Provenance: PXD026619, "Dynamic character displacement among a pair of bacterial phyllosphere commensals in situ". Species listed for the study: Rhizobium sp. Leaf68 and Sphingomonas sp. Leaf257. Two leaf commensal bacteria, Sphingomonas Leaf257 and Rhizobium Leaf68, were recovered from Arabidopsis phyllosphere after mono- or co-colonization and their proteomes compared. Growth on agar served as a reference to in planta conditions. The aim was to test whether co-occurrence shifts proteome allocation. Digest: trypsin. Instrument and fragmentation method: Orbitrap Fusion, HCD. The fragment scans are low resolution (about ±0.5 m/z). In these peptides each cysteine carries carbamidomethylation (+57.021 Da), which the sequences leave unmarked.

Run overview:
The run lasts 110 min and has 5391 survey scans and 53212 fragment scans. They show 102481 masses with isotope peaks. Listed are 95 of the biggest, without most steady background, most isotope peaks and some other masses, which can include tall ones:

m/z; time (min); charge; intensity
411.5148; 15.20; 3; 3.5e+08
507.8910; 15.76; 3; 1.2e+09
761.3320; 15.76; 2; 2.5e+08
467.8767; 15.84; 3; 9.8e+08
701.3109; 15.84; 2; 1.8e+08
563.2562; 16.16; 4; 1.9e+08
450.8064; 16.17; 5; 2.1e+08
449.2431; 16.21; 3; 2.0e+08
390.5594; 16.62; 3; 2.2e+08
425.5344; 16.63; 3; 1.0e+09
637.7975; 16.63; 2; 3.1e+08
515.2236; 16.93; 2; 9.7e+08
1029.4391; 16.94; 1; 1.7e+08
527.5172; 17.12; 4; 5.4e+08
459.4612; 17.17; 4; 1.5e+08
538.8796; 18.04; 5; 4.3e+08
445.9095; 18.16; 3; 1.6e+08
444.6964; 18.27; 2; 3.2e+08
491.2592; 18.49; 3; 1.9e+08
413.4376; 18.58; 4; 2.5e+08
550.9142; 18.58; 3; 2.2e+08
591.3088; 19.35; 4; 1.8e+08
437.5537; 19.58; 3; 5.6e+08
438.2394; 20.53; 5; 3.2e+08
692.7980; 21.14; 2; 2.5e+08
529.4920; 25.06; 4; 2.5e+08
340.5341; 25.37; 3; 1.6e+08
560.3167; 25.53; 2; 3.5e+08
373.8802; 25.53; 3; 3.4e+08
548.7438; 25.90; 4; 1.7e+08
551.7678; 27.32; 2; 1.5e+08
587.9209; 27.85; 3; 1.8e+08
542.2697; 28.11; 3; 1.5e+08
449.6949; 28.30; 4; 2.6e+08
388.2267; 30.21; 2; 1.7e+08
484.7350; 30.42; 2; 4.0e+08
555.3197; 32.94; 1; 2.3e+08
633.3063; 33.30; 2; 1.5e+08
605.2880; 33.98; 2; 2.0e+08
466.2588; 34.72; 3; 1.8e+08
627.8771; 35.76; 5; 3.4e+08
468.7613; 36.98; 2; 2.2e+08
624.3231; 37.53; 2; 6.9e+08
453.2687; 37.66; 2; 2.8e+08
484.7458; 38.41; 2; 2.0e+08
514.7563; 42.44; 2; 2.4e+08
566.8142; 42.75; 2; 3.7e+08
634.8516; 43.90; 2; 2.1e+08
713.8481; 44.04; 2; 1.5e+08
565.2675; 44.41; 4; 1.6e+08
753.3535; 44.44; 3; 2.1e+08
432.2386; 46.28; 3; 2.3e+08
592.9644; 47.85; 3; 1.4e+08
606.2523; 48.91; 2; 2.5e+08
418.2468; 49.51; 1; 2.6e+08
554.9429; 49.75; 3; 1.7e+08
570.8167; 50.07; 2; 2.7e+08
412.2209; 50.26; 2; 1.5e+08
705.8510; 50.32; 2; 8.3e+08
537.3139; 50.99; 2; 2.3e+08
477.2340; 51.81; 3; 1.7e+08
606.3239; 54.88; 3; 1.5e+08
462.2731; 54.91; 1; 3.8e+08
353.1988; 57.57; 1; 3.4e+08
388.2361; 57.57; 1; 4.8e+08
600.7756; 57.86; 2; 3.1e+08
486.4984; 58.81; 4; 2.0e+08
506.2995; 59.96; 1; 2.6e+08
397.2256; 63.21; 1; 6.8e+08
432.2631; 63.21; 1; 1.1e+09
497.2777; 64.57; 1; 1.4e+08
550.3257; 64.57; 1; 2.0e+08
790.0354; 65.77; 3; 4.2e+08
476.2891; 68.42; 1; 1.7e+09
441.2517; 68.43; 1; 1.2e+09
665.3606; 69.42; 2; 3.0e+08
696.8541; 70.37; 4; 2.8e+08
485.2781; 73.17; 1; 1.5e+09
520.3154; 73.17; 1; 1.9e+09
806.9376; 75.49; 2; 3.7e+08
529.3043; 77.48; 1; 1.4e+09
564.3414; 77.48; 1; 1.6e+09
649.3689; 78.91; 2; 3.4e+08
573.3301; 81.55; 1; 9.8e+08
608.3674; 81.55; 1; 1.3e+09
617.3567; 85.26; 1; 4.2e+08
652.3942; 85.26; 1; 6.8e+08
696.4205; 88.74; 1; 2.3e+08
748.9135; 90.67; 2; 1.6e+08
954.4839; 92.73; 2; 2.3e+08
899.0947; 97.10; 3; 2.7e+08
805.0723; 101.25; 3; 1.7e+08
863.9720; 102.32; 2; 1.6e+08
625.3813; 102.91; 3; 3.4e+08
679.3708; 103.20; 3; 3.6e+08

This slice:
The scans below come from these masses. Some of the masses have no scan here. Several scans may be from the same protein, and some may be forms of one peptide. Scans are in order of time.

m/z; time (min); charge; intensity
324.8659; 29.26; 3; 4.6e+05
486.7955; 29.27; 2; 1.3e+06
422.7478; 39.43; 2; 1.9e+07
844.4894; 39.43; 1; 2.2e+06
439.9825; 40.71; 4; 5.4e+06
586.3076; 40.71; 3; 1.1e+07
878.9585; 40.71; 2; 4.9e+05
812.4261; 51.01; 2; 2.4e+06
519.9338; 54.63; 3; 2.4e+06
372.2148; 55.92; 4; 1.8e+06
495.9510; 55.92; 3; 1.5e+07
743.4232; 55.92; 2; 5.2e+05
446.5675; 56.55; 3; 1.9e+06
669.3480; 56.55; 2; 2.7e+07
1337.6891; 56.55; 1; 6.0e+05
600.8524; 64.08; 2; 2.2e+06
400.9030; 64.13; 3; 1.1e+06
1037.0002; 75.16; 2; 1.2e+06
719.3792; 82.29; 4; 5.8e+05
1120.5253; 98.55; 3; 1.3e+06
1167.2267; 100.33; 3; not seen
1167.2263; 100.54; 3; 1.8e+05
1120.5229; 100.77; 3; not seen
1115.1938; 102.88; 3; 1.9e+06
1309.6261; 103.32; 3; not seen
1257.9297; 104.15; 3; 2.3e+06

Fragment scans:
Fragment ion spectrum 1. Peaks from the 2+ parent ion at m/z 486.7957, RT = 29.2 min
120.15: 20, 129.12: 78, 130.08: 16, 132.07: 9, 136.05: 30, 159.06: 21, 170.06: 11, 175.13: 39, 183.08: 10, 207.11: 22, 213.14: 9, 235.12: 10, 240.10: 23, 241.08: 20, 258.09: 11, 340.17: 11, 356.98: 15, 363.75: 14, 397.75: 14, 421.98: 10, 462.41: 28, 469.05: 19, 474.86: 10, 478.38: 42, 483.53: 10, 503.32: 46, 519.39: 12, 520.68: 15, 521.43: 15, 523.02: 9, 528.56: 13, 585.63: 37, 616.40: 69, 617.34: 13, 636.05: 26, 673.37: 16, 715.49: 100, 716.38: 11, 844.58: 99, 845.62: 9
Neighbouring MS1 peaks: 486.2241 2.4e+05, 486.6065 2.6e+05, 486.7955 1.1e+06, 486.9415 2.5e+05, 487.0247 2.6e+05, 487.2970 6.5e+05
Assignment: KEVLNLTR - 0.99
Protein: Small ribosomal subunit protein uS2 (rpsB, A0A147J5C0, Sphingomonas sanguinis)
Peaks accounted for: 175.13 [y1]; 240.10 [b2-H2O]; 258.09 [b2]; 340.17 [b3-NH3]; 503.32 [y4]; 616.40 [y5]; 617.34 [y5 13C]; 715.49 [y6]; 716.38 [y6 13C]; 844.58 [y7]; 845.62 [y7 13C]

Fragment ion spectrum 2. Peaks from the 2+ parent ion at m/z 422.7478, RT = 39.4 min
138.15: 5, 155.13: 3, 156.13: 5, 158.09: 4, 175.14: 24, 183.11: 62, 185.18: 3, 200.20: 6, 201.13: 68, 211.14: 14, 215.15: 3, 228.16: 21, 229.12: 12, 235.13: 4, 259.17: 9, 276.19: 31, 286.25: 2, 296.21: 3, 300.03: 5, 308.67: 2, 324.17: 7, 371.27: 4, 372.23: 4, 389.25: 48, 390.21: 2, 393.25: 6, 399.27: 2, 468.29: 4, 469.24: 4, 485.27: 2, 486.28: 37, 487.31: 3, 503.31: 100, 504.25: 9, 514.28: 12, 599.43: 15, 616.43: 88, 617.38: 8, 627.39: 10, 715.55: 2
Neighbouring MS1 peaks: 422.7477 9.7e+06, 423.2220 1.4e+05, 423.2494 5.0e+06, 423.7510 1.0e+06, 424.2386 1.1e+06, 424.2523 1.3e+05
Against scan 1, this peptide measures about 128.10 Da lighter. Shared peaks include that scan's y1, y4, y5 and y6.
Assignment: EVLNLTR - 0.99
Protein: Small ribosomal subunit protein uS2 (rpsB, A0A147J5C0, Sphingomonas sanguinis)
Peaks accounted for: 158.09 [y1-NH3]; 175.14 [y1]; 201.13 [a2]; 211.14 [b2-H2O]; 229.12 [b2]; 259.17 [y2-NH3]; 276.19 [y2]; 308.67 [y5^2+]; 324.17 [b3-H2O]; 371.27 [y3-H2O]; 372.23 [y3-NH3]; 389.25 [y3]; 390.21 [y3 13C]; 485.27 [y4-H2O]; 486.28 [y4-NH3]; 487.31 [y4-NH3 13C]; 503.31 [y4]; 504.25 [y4 13C]; 599.43 [y5-NH3]; 616.43 [y5]; 617.38 [y5 13C]; 715.55 [y6]

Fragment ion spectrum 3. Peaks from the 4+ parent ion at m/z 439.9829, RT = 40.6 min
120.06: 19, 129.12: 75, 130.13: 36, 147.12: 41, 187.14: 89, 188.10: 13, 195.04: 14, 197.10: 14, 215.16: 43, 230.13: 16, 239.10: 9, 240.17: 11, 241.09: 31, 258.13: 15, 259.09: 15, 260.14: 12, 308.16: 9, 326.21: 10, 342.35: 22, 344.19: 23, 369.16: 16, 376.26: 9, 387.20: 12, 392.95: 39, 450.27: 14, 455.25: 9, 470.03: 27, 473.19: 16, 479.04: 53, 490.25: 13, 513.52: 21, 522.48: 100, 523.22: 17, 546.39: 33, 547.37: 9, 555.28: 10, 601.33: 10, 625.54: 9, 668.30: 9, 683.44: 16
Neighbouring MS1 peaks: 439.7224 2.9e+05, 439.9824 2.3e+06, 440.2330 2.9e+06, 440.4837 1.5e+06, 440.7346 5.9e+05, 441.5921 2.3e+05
Assignment: TLEEQLSGDTHGLTKK - 0.99
Protein: Small ribosomal subunit protein uS2 (rpsB, A0A147J5C0, Sphingomonas sanguinis)
Peaks accounted for: 129.12 [y1-H2O]; 147.12 [y1]; 187.14 [a2]; 197.10 [b2-H2O]; 215.16 [b2]; 326.21 [b3-H2O]; 342.35 [y6^2+]; 344.19 [b3]; 376.26 [y3]; 392.95 [y7^2+]; 450.27 [y8^2+]; 455.25 [b4-H2O]; 473.19 [b4]; 479.04 [y9^2+]; 522.48 [y10^2+]; 546.39 [y5]; 547.37 [y5 13C]; 601.33 [b5]; 683.44 [y6]

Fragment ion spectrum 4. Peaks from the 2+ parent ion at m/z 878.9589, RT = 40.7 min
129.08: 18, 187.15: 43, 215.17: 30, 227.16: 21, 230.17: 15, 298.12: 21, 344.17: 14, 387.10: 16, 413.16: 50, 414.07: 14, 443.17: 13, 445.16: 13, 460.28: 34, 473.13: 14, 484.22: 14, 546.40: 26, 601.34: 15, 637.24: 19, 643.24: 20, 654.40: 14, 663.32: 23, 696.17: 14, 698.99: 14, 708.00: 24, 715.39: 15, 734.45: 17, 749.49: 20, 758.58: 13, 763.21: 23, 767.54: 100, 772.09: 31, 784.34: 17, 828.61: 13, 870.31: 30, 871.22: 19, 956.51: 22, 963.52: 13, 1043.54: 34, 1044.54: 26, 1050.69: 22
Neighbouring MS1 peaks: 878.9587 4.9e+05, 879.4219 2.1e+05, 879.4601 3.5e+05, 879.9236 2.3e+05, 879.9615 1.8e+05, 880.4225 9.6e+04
Same neutral mass as scan 3, at another charge and at about the same time. Shared peaks include that scan's b2, b3, b4, b5 and y5.
Assignment: TLEEQLSGDTHGLTKK - 0.99
Protein: Small ribosomal subunit protein uS2 (rpsB, A0A147J5C0, Sphingomonas sanguinis)
Peaks accounted for: 129.08 [y1-H2O]; 187.15 [a2]; 215.17 [b2]; 344.17 [b3]; 445.16 [a4]; 473.13 [b4]; 546.40 [y5]; 601.34 [b5]; 772.09 [y14^2+]; 784.34 [b7-NH3]; 828.61 [y15^2+]; 870.31 [parent-H2O^2+]; 956.51 [y9]; 1043.54 [y10]; 1044.54 [y10 13C]

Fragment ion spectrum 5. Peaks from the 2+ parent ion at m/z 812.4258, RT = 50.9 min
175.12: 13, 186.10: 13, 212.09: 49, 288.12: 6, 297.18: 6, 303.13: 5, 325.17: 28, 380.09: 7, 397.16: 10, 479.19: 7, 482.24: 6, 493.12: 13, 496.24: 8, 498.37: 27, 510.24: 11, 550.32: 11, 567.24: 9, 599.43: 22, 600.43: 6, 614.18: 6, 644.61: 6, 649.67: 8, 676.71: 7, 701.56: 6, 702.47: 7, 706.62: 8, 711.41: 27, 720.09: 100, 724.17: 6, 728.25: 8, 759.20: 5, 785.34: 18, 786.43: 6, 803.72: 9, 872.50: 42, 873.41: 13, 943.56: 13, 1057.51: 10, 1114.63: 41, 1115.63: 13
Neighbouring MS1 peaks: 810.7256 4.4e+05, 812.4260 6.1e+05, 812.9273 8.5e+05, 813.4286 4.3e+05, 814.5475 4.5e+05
Assignment: ANPNIGNASGETPLIR - 0.99
Protein: Ankyrin repeat domain-containing protein (N4G62_10110, A0ABU5LR11, Sphingomonas sanguinis)
Peaks accounted for: 175.12 [y1]; 186.10 [b2]; 288.12 [y2]; 380.09 [b4-NH3]; 397.16 [b4]; 482.24 [a5]; 493.12 [b5-NH3]; 498.37 [y4]; 510.24 [b5]; 550.32 [b6-NH3]; 567.24 [b6]; 599.43 [y5]; 600.43 [y5 13C]; 711.41 [y6-NH3]; 720.09 [y14^2+]; 728.25 [y6]; 785.34 [y7]; 786.43 [y7 13C]; 803.72 [parent-H2O^2+]; 872.50 [y8]; 873.41 [y8 13C]; 943.56 [y9]; 1057.51 [y10]; 1114.63 [y11]; 1115.63 [y11 13C]

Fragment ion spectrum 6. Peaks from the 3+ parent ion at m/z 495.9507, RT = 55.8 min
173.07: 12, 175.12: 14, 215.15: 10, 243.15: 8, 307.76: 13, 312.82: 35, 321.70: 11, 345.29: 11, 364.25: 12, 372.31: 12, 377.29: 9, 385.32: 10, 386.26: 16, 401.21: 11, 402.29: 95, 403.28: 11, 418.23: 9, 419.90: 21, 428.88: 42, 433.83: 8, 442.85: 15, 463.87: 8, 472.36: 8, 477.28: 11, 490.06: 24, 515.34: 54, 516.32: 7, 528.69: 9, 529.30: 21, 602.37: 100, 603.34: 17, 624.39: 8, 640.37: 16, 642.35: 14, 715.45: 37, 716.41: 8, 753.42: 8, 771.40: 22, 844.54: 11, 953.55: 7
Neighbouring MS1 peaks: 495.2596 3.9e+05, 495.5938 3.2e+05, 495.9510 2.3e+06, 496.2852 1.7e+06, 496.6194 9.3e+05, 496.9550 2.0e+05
Assignment: ERDKLELSLGGIR - 0.99
Protein: Small ribosomal subunit protein uS2 (rpsB, A0A147J5C0, Sphingomonas sanguinis)
Peaks accounted for: 175.12 [y1]; 321.70 [b5^2+]; 345.29 [y3]; 377.29 [b6-H2O^2+]; 385.32 [y4-NH3]; 386.26 [b6^2+]; 401.21 [b3]; 402.29 [y4]; 403.28 [y4 13C]; 433.83 [b7-H2O^2+]; 442.85 [b7^2+]; 477.28 [b8-H2O^2+]; 490.06 [parent-H2O^3+]; 515.34 [y5]; 516.32 [y5 13C]; 529.30 [b4]; 602.37 [y6]; 603.34 [y6 13C]; 624.39 [b5-H2O]; 642.35 [b5]; 715.45 [y7]; 716.41 [y7 13C]; 753.42 [b6-H2O]; 771.40 [b6]; 844.54 [y8]; 953.55 [b8-H2O]

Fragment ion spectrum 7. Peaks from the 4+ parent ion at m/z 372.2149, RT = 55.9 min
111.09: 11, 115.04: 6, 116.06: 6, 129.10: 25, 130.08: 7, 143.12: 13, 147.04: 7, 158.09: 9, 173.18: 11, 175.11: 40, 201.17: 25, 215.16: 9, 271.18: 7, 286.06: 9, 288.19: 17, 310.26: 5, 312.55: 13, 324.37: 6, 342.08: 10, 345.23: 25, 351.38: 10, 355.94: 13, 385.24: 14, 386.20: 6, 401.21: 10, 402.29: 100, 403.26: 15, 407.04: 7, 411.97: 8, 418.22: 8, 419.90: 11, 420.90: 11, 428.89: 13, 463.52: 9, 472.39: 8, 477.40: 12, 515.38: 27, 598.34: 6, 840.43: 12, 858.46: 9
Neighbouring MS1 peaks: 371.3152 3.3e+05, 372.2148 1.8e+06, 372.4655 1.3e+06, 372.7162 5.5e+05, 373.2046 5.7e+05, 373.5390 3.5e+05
Same neutral mass as scan 6, in a different charge state and at about the same time. The peaks in common include scan 6's b3, y1, y3, y4 and y5.
Assignment: ERDKLELSLGGIR - 0.99
Protein: Small ribosomal subunit protein uS2 (rpsB, A0A147J5C0, Sphingomonas sanguinis)
Peaks accounted for: 158.09 [y1-NH3]; 173.18 [y3^2+]; 175.11 [y1]; 201.17 [b3^2+]; 271.18 [y2-NH3]; 286.06 [b2]; 288.19 [y2]; 345.23 [y3]; 385.24 [y4-NH3]; 401.21 [b3]; 402.29 [y4]; 403.26 [y4 13C]; 477.40 [b8-H2O^2+]; 515.38 [y5]

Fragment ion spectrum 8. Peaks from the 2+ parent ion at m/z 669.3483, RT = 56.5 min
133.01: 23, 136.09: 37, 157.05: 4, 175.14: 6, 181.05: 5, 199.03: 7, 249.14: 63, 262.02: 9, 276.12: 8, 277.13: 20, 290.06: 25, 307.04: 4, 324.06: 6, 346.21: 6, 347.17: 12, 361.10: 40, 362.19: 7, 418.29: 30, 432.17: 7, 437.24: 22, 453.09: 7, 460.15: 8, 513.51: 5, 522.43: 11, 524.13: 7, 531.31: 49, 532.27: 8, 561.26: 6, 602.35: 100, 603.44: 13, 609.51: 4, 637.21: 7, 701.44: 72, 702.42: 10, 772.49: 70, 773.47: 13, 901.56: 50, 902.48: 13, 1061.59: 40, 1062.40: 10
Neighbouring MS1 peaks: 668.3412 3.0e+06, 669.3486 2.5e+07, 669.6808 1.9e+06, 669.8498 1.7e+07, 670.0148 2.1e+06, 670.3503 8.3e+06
Assignment: LYCEAVAIAATR - 0.99
Protein: Small ribosomal subunit protein uS2 (rpsB, A0A147J5C0, Sphingomonas sanguinis)
Peaks accounted for: 136.09 [imm(Y)]; 157.05 [y1-H2O]; 175.14 [y1]; 249.14 [a2]; 276.12 [y2]; 277.13 [b2]; 347.17 [y3]; 418.29 [y4]; 437.24 [b3]; 522.43 [y10-H2O^2+]; 531.31 [y5]; 532.27 [y5 13C]; 602.35 [y6]; 603.44 [y6 13C]; 637.21 [b5]; 701.44 [y7]; 702.42 [y7 13C]; 772.49 [y8]; 773.47 [y8 13C]; 901.56 [y9]; 1061.59 [y10]; 1062.40 [y10 13C]

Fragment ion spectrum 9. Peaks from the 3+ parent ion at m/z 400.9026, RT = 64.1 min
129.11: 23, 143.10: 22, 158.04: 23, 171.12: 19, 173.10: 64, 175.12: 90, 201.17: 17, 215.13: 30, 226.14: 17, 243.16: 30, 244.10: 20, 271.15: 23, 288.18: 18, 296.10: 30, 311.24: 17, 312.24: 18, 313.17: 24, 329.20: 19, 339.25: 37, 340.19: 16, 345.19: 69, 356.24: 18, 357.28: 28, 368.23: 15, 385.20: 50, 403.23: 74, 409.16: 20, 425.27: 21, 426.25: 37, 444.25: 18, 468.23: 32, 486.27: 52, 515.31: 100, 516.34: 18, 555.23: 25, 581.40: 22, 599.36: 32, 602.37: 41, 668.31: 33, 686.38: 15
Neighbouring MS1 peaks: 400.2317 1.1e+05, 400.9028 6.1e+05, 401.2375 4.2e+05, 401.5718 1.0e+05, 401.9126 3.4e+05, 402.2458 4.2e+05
Relative to scan 6, this peptide measures about 285.14 Da lighter. The peaks in common include scan 6's y1, y3, y5 and y6. Shifted by that mass: that scan's b5 to 357.28 (b3 here), b6 to 486.27 (b4 here).
Assignment: DKLELSLGGIR - 0.99
Protein: Small ribosomal subunit protein uS2 (rpsB, A0A147J5C0, Sphingomonas sanguinis)
Peaks accounted for: 173.10 [y3^2+]; 175.12 [y1]; 226.14 [b2-H2O]; 271.15 [y2-NH3]; 288.18 [y2]; 329.20 [a3]; 339.25 [b3-H2O]; 345.19 [y3]; 357.28 [b3]; 468.23 [b4-H2O]; 486.27 [b4]; 515.31 [y5]; 516.34 [y5 13C]; 599.36 [b5]; 602.37 [y6]; 686.38 [b6]

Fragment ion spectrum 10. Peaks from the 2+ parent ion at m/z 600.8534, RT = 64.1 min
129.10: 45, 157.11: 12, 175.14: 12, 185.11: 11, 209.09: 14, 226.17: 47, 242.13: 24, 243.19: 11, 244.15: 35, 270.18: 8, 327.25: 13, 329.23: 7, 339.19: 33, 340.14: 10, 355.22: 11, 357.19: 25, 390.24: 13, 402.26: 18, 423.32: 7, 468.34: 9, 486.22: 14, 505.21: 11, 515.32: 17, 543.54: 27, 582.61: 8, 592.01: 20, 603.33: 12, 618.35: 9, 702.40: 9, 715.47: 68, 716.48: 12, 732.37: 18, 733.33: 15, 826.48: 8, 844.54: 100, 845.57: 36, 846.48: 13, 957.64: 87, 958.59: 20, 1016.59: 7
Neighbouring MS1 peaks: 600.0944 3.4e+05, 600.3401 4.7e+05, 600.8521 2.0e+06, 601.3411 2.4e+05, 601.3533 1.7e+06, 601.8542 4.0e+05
The same neutral mass as scan 9, in a different charge state and at about the same time. Shared peaks include scan 9's b3, b4, y1 and y5.
Assignment: DKLELSLGGIR - 0.99
Protein: Small ribosomal subunit protein uS2 (rpsB, A0A147J5C0, Sphingomonas sanguinis)
Peaks accounted for: 157.11 [y1-H2O]; 175.14 [y1]; 226.17 [b2-H2O]; 244.15 [b2]; 270.18 [y2-H2O]; 327.25 [y3-H2O]; 329.23 [a3]; 339.19 [b3-H2O]; 357.19 [b3]; 402.26 [y4]; 468.34 [b4-H2O]; 486.22 [b4]; 515.32 [y5]; 543.54 [y10^2+]; 592.01 [parent-H2O^2+]; 715.47 [y7]; 716.48 [y7 13C]; 826.48 [y8-H2O]; 844.54 [y8]; 845.57 [y8 13C]; 957.64 [y9]; 958.59 [y9 13C]

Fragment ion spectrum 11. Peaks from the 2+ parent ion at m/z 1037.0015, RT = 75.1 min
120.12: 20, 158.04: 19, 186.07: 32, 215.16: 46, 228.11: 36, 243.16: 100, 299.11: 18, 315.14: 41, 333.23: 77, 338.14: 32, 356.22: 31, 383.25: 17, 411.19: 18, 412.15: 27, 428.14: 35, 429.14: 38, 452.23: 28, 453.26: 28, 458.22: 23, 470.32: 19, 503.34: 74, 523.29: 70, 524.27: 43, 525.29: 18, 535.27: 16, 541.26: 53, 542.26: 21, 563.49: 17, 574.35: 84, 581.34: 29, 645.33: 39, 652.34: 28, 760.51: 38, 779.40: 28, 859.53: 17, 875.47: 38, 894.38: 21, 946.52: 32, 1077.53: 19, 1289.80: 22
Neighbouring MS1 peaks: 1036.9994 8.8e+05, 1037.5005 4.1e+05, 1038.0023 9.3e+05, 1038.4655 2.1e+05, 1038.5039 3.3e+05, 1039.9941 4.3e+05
Assignment: ELLNAGADPDMADSVAGLSAR - 0.99
Protein: Ankyrin repeat domain-containing protein (N4G62_10110, A0ABU5LR11, Sphingomonas sanguinis)
Peaks accounted for: 158.04 [y1-NH3]; 215.16 [a2]; 228.11 [y2-H2O]; 243.16 [b2]; 333.23 [y3]; 338.14 [b3-H2O]; 356.22 [b3]; 452.23 [b4-H2O]; 453.26 [b4-NH3]; 470.32 [b4]; 503.34 [y5]; 523.29 [b5-H2O]; 541.26 [b5]; 542.26 [b5 13C]; 574.35 [y6]; 581.34 [b6-NH3]; 645.33 [y13^2+]; 652.34 [b7-NH3]; 760.51 [y8]; 859.53 [y18^2+]; 875.47 [y9]; 946.52 [y10]; 1077.53 [y11]; 1289.80 [y13]

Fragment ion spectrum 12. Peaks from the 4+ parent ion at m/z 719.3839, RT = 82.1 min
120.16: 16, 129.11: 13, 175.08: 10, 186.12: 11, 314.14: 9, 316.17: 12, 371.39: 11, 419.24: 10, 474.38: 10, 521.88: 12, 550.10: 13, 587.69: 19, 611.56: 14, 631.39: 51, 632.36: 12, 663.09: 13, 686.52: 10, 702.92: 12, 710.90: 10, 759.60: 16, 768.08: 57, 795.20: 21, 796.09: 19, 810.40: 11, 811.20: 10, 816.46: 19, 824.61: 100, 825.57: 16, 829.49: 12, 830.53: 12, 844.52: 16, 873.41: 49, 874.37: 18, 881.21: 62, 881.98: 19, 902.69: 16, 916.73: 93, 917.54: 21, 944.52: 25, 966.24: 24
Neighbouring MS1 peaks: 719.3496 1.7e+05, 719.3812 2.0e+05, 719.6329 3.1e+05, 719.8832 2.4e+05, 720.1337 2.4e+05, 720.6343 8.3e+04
Assignment: GADPNLRDGRGNTPLLLAVAGGQPDMIR - 0.99
Protein: Ankyrin repeat domain-containing protein (N4G62_10110, A0ABU5LR11, Sphingomonas sanguinis)
Peaks accounted for: 129.11 [b2]; 175.08 [y1]; 316.17 [y5^2+]; 419.24 [y3]; 631.39 [y5]; 632.36 [y5 13C]; 663.09 [b13^2+]; 768.08 [b15^2+]; 816.46 [y7]; 824.61 [b16^2+]; 873.41 [y8]; 874.37 [y8 13C]; 881.21 [b17^2+]; 916.73 [b18^2+]; 944.52 [y9]; 966.24 [b19^2+]

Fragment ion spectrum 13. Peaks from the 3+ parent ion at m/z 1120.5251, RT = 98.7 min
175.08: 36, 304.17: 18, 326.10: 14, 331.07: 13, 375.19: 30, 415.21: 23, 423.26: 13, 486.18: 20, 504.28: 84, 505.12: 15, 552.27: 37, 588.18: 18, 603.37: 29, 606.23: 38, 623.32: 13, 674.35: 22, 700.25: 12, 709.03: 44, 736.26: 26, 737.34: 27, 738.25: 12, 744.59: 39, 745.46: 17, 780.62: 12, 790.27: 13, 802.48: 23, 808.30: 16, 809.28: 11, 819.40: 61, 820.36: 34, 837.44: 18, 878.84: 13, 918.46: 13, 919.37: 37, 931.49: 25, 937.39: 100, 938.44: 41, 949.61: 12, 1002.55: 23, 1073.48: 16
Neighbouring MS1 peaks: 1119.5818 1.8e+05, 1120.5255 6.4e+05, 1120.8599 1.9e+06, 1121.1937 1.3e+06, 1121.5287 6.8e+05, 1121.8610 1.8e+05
Assignment: SGADFGAMAEPPVEEALTVAP(ox)TEAAEQAVEAER - 0.80; SGADFGAMAEP(ox)PVEEALTVAPTEAAEQAVEAER - 0.10; SGADFGAMAEPP(ox)VEEALTVAPTEAAEQAVEAER - 0.10
Protein: Small ribosomal subunit protein uS2 (rpsB, A0A147J5C0, Sphingomonas sanguinis)
Fragments explained for the first candidate: 175.08 [y1]; 304.17 [y2]; 331.07 [b4]; 375.19 [y3]; 486.18 [y4-H2O]; 504.28 [y4]; 505.12 [y4 13C]; 588.18 [b7-H2O]; 603.37 [y5]; 606.23 [b7]; 674.35 [y6]; 709.03 [y13^2+]; 737.34 [b8]; 738.25 [b8 13C]; 744.59 [y14^2+]; 780.62 [b16^2+]; 790.27 [b9-H2O]; 802.48 [y7]; 808.30 [b9]; 919.37 [b10-H2O]; 931.49 [y8]; 937.39 [b10]; 938.44 [b10 13C]; 1002.55 [y9]; 1073.48 [y10]

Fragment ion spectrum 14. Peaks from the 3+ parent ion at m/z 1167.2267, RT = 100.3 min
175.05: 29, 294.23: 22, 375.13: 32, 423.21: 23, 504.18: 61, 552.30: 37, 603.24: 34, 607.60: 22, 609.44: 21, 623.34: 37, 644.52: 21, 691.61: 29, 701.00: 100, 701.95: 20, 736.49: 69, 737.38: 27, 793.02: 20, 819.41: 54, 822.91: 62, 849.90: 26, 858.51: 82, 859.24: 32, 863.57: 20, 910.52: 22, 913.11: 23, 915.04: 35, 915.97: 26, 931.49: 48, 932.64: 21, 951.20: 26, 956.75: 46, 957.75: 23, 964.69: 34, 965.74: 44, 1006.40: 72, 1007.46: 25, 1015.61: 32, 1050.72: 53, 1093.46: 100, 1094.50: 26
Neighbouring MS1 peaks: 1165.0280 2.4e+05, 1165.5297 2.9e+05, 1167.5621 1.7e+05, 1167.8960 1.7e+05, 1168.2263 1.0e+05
Assignment: RSGADFGAMAEPPVEEALTVAPTEAAEQAVEAER - 0.90
Protein: Small ribosomal subunit protein uS2 (rpsB, A0A147J5C0, Sphingomonas sanguinis)
Peaks accounted for: 175.05 [y1]; 375.13 [y3]; 504.18 [y4]; 603.24 [y5]; 644.52 [b13^2+]; 701.00 [y13^2+]; 736.49 [y14^2+]; 822.91 [b16^2+]; 858.51 [b17^2+]; 915.04 [b18^2+]; 931.49 [y8]; 932.64 [y8 13C]; 965.74 [b19^2+]; 1050.72 [b21^2+]; 1093.46 [b11]; 1094.50 [b11 13C]

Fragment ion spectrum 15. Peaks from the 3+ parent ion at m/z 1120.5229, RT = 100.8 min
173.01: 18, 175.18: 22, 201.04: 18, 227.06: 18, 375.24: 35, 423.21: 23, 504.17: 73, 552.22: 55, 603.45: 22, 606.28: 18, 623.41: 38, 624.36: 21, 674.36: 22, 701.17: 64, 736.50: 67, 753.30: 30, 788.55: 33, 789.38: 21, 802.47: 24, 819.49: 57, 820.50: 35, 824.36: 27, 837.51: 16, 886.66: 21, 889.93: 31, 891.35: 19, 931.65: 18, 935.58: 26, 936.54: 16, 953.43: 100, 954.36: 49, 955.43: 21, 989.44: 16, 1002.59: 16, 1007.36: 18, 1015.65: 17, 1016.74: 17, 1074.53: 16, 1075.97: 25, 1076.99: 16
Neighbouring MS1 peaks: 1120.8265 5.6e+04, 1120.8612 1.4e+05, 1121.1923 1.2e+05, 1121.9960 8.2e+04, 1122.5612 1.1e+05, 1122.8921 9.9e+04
Against scan 14, this peptide measures about 140.11 Da lighter. The peaks in common include scan 14's y1, y3, y4, y5, y13^2+ and y14^2+. Shifted by that mass, divided by the ion's charge: that scan's b11 to 953.43 (b10 here), b17^2+ to 788.55 (b16^2+ here).
Assignment: SGADFGAM(ox)AEPPVEEALTVAPTEAAEQAVEAER - 0.90
Protein: Small ribosomal subunit protein uS2 (rpsB, A0A147J5C0, Sphingomonas sanguinis)
Peaks accounted for: 175.18 [y1]; 375.24 [y3]; 504.17 [y4]; 603.45 [y5]; 606.28 [b7]; 674.36 [y6]; 701.17 [y13^2+]; 736.50 [y14^2+]; 753.30 [b8]; 788.55 [b16^2+]; 802.47 [y7]; 824.36 [b9]; 886.66 [b18-H2O^2+]; 953.43 [b10]; 954.36 [b10 13C]; 1002.59 [y9]

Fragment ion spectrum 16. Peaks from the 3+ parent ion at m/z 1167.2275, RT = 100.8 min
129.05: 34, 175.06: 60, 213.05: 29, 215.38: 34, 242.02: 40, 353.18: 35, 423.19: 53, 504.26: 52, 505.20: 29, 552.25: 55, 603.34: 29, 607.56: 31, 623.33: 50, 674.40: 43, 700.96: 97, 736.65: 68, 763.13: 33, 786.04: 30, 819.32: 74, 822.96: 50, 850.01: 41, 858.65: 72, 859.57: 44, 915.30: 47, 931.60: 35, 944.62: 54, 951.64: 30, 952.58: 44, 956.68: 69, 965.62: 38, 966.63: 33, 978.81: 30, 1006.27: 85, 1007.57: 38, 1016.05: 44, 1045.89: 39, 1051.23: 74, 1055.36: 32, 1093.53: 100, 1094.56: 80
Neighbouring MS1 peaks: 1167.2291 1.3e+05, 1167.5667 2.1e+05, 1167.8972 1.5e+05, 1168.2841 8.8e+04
The same precursor as scan 14 and at about the same time. The peaks in common include scan 14's b16^2+, b17^2+, b18^2+, b19^2+, y1, y4, y5 and y8.
Assignment: RSGADFGAMAEPPVEEALTVAPTEAAEQAVEAER - 0.90
Protein: Small ribosomal subunit protein uS2 (rpsB, A0A147J5C0, Sphingomonas sanguinis)
Peaks accounted for: 129.05 [a1]; 175.06 [y1]; 504.26 [y4]; 603.34 [y5]; 674.40 [y6]; 786.04 [y15^2+]; 822.96 [b16^2+]; 858.65 [b17^2+]; 915.30 [b18^2+]; 931.60 [y8]; 965.62 [b19^2+]; 1093.53 [b11]; 1094.56 [b11 13C]

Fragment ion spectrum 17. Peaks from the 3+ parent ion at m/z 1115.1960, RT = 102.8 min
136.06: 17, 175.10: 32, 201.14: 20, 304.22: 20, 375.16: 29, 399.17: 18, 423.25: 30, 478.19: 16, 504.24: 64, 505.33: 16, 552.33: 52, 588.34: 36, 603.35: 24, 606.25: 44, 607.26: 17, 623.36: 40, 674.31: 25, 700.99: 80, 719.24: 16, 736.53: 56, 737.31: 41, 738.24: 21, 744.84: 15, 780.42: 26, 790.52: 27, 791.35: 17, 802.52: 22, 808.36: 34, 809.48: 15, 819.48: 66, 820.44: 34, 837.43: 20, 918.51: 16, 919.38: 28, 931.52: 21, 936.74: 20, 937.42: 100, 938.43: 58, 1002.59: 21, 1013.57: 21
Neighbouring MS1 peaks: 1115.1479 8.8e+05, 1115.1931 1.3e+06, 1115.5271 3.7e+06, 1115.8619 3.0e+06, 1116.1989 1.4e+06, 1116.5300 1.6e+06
Compared with scan 15, the neutral mass is about 15.98 Da lighter. Shared peaks include scan 15's y3, y4, y5, y6, y7, y9, y13^2+ and y14^2+. Moved by the same mass, divided by the ion's charge: scan 15's b9 to 808.36, b10 to 937.42, b16^2+ to 780.42.
Assignment: SGADFGAMAEPPVEEALTVAPTEAAEQAVEAER - 0.99
Protein: Small ribosomal subunit protein uS2 (rpsB, A0A147J5C0, Sphingomonas sanguinis)
Peaks accounted for: 175.10 [y1]; 304.22 [y2]; 375.16 [y3]; 478.19 [b5]; 504.24 [y4]; 505.33 [y4 13C]; 603.35 [y5]; 606.25 [b7]; 607.26 [b7 13C]; 674.31 [y6]; 700.99 [y13^2+]; 719.24 [b8-H2O]; 736.53 [y14^2+]; 744.84 [b15^2+]; 780.42 [b16^2+]; 802.52 [y7]; 808.36 [b9]; 809.48 [b9 13C]; 919.38 [b10-H2O]; 931.52 [y8]; 937.42 [b10]; 938.43 [b10 13C]; 1002.59 [y9]

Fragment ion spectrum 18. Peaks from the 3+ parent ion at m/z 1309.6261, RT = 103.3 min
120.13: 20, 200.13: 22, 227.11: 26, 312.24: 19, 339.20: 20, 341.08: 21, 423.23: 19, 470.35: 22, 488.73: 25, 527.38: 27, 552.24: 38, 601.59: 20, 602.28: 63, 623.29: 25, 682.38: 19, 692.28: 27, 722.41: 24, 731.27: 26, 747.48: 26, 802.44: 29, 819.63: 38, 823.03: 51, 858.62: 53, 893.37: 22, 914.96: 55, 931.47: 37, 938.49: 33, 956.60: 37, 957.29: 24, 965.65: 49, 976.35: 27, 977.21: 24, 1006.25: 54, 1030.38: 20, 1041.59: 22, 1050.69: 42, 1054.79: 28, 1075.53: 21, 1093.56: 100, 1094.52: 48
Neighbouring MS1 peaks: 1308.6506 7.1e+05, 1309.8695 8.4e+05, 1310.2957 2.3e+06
Relative to scan 16, the neutral mass is about 427.20 Da heavier. Recurring here: scan 16's b11, b16^2+, b17^2+, b18^2+ and b19^2+. Shifted by that mass: scan 16's y1 to 602.28 (y5 here), y4 to 931.47 (y8 here), y5 to 1030.38 (y9 here).
Assignment: RSGADFGAMAEPPVEEALTVAPTEAAEQAVEAERQIDA - 0.90
Protein: Small ribosomal subunit protein uS2 (rpsB, A0A147J5C0, Sphingomonas sanguinis)
Peaks accounted for: 120.13 [imm(F)]; 227.11 [b2-NH3]; 470.35 [b5-NH3]; 602.28 [y5]; 731.27 [y6]; 802.44 [y7]; 823.03 [b16^2+]; 858.62 [b17^2+]; 893.37 [b9]; 914.96 [b18^2+]; 931.47 [y8]; 956.60 [b19-H2O^2+]; 965.65 [b19^2+]; 1006.25 [b20-H2O^2+]; 1030.38 [y9]; 1050.69 [b21^2+]; 1075.53 [b11-H2O]; 1093.56 [b11]; 1094.52 [b11 13C]

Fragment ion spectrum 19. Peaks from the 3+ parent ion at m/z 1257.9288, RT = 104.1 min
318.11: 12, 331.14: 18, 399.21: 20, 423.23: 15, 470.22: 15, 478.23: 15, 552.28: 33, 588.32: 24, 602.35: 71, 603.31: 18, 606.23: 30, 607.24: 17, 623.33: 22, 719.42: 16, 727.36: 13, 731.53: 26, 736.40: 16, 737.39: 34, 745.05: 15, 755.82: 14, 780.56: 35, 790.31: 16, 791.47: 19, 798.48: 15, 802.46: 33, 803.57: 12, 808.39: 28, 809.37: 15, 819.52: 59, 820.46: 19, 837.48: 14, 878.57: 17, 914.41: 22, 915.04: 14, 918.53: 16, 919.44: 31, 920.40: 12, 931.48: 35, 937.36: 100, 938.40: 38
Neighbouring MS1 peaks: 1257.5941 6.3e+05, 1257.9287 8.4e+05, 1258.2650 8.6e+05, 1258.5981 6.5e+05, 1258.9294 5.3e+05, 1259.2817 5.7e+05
Assignment: SGADFGAMAEPPVEEALTVAPTEAAEQAVEAERQIDA at M+1 - 0.90
Protein: Small ribosomal subunit protein uS2 (rpsB, A0A147J5C0, Sphingomonas sanguinis)
Peaks accounted for: 318.11 [y3]; 331.14 [b4]; 478.23 [b5]; 588.32 [b7-H2O]; 602.35 [y5]; 603.31 [y5 13C]; 606.23 [b7]; 731.53 [y6]; 737.39 [b8]; 780.56 [b16^2+]; 790.31 [b9-H2O]; 802.46 [y7]; 803.57 [y7 13C]; 808.39 [b9]; 809.37 [b9 13C]; 878.57 [b18-H2O^2+]; 914.41 [y8-NH3 or y17^2+]; 919.44 [b10-H2O]; 920.40 [b10-H2O 13C]; 931.48 [y8]; 937.36 [b10]; 938.40 [b10 13C]

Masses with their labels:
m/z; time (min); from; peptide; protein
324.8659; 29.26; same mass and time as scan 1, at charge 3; KEVLNLTR; rpsB
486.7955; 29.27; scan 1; KEVLNLTR; rpsB
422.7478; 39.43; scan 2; EVLNLTR; rpsB
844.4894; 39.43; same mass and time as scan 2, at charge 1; EVLNLTR; rpsB
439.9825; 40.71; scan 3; TLEEQLSGDTHGLTKK; rpsB
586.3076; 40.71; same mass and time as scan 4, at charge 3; TLEEQLSGDTHGLTKK; rpsB
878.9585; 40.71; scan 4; TLEEQLSGDTHGLTKK; rpsB
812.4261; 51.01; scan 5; ANPNIGNASGETPLIR; Ankyrin repeat domain-containing protein (A0ABU5LR11)
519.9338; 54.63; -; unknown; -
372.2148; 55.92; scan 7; ERDKLELSLGGIR; rpsB
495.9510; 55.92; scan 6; ERDKLELSLGGIR; rpsB
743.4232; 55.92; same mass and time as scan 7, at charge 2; ERDKLELSLGGIR; rpsB
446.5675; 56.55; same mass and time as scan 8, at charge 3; LYCEAVAIAATR; rpsB
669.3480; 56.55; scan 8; LYCEAVAIAATR; rpsB
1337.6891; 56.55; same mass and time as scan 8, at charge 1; LYCEAVAIAATR; rpsB
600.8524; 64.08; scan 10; DKLELSLGGIR; rpsB
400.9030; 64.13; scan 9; DKLELSLGGIR; rpsB
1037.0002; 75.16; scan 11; ELLNAGADPDMADSVAGLSAR; Ankyrin repeat domain-containing protein (A0ABU5LR11)
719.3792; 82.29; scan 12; GADPNLRDGRGNTPLLLAVAGGQPDMIR; Ankyrin repeat domain-containing protein (A0ABU5LR11)
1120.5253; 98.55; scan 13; SGADFGAMAEPPVEEALTVAP(ox)TEAAEQAVEAER (site uncertain); rpsB
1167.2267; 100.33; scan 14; RSGADFGAMAEPPVEEALTVAPTEAAEQAVEAER; rpsB
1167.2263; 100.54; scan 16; RSGADFGAMAEPPVEEALTVAPTEAAEQAVEAER; rpsB
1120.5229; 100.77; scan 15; SGADFGAM(ox)AEPPVEEALTVAPTEAAEQAVEAER; rpsB
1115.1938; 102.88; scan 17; SGADFGAMAEPPVEEALTVAPTEAAEQAVEAER; rpsB
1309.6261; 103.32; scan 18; RSGADFGAMAEPPVEEALTVAPTEAAEQAVEAERQIDA; rpsB
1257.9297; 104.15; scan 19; SGADFGAMAEPPVEEALTVAPTEAAEQAVEAERQIDA at M+1; rpsB

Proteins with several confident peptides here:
- Scans 1, 2, 3, 4, 6, 7, 8, 9, 10, 13, 14, 15, 16, 17, 18 and 19: 10 peptides of Small ribosomal subunit protein uS2 (rpsB, A0A147J5C0, Sphingomonas sanguinis). These scans cover residues 118-153, 213-224 and 232-269 of its 269 residues.
- Scans 5, 11 and 12: 3 peptides of Ankyrin repeat domain-containing protein (N4G62_10110, A0ABU5LR11, Sphingomonas sanguinis). These scans cover residues 86-113, 120-135 and 147-167 of its 199 residues.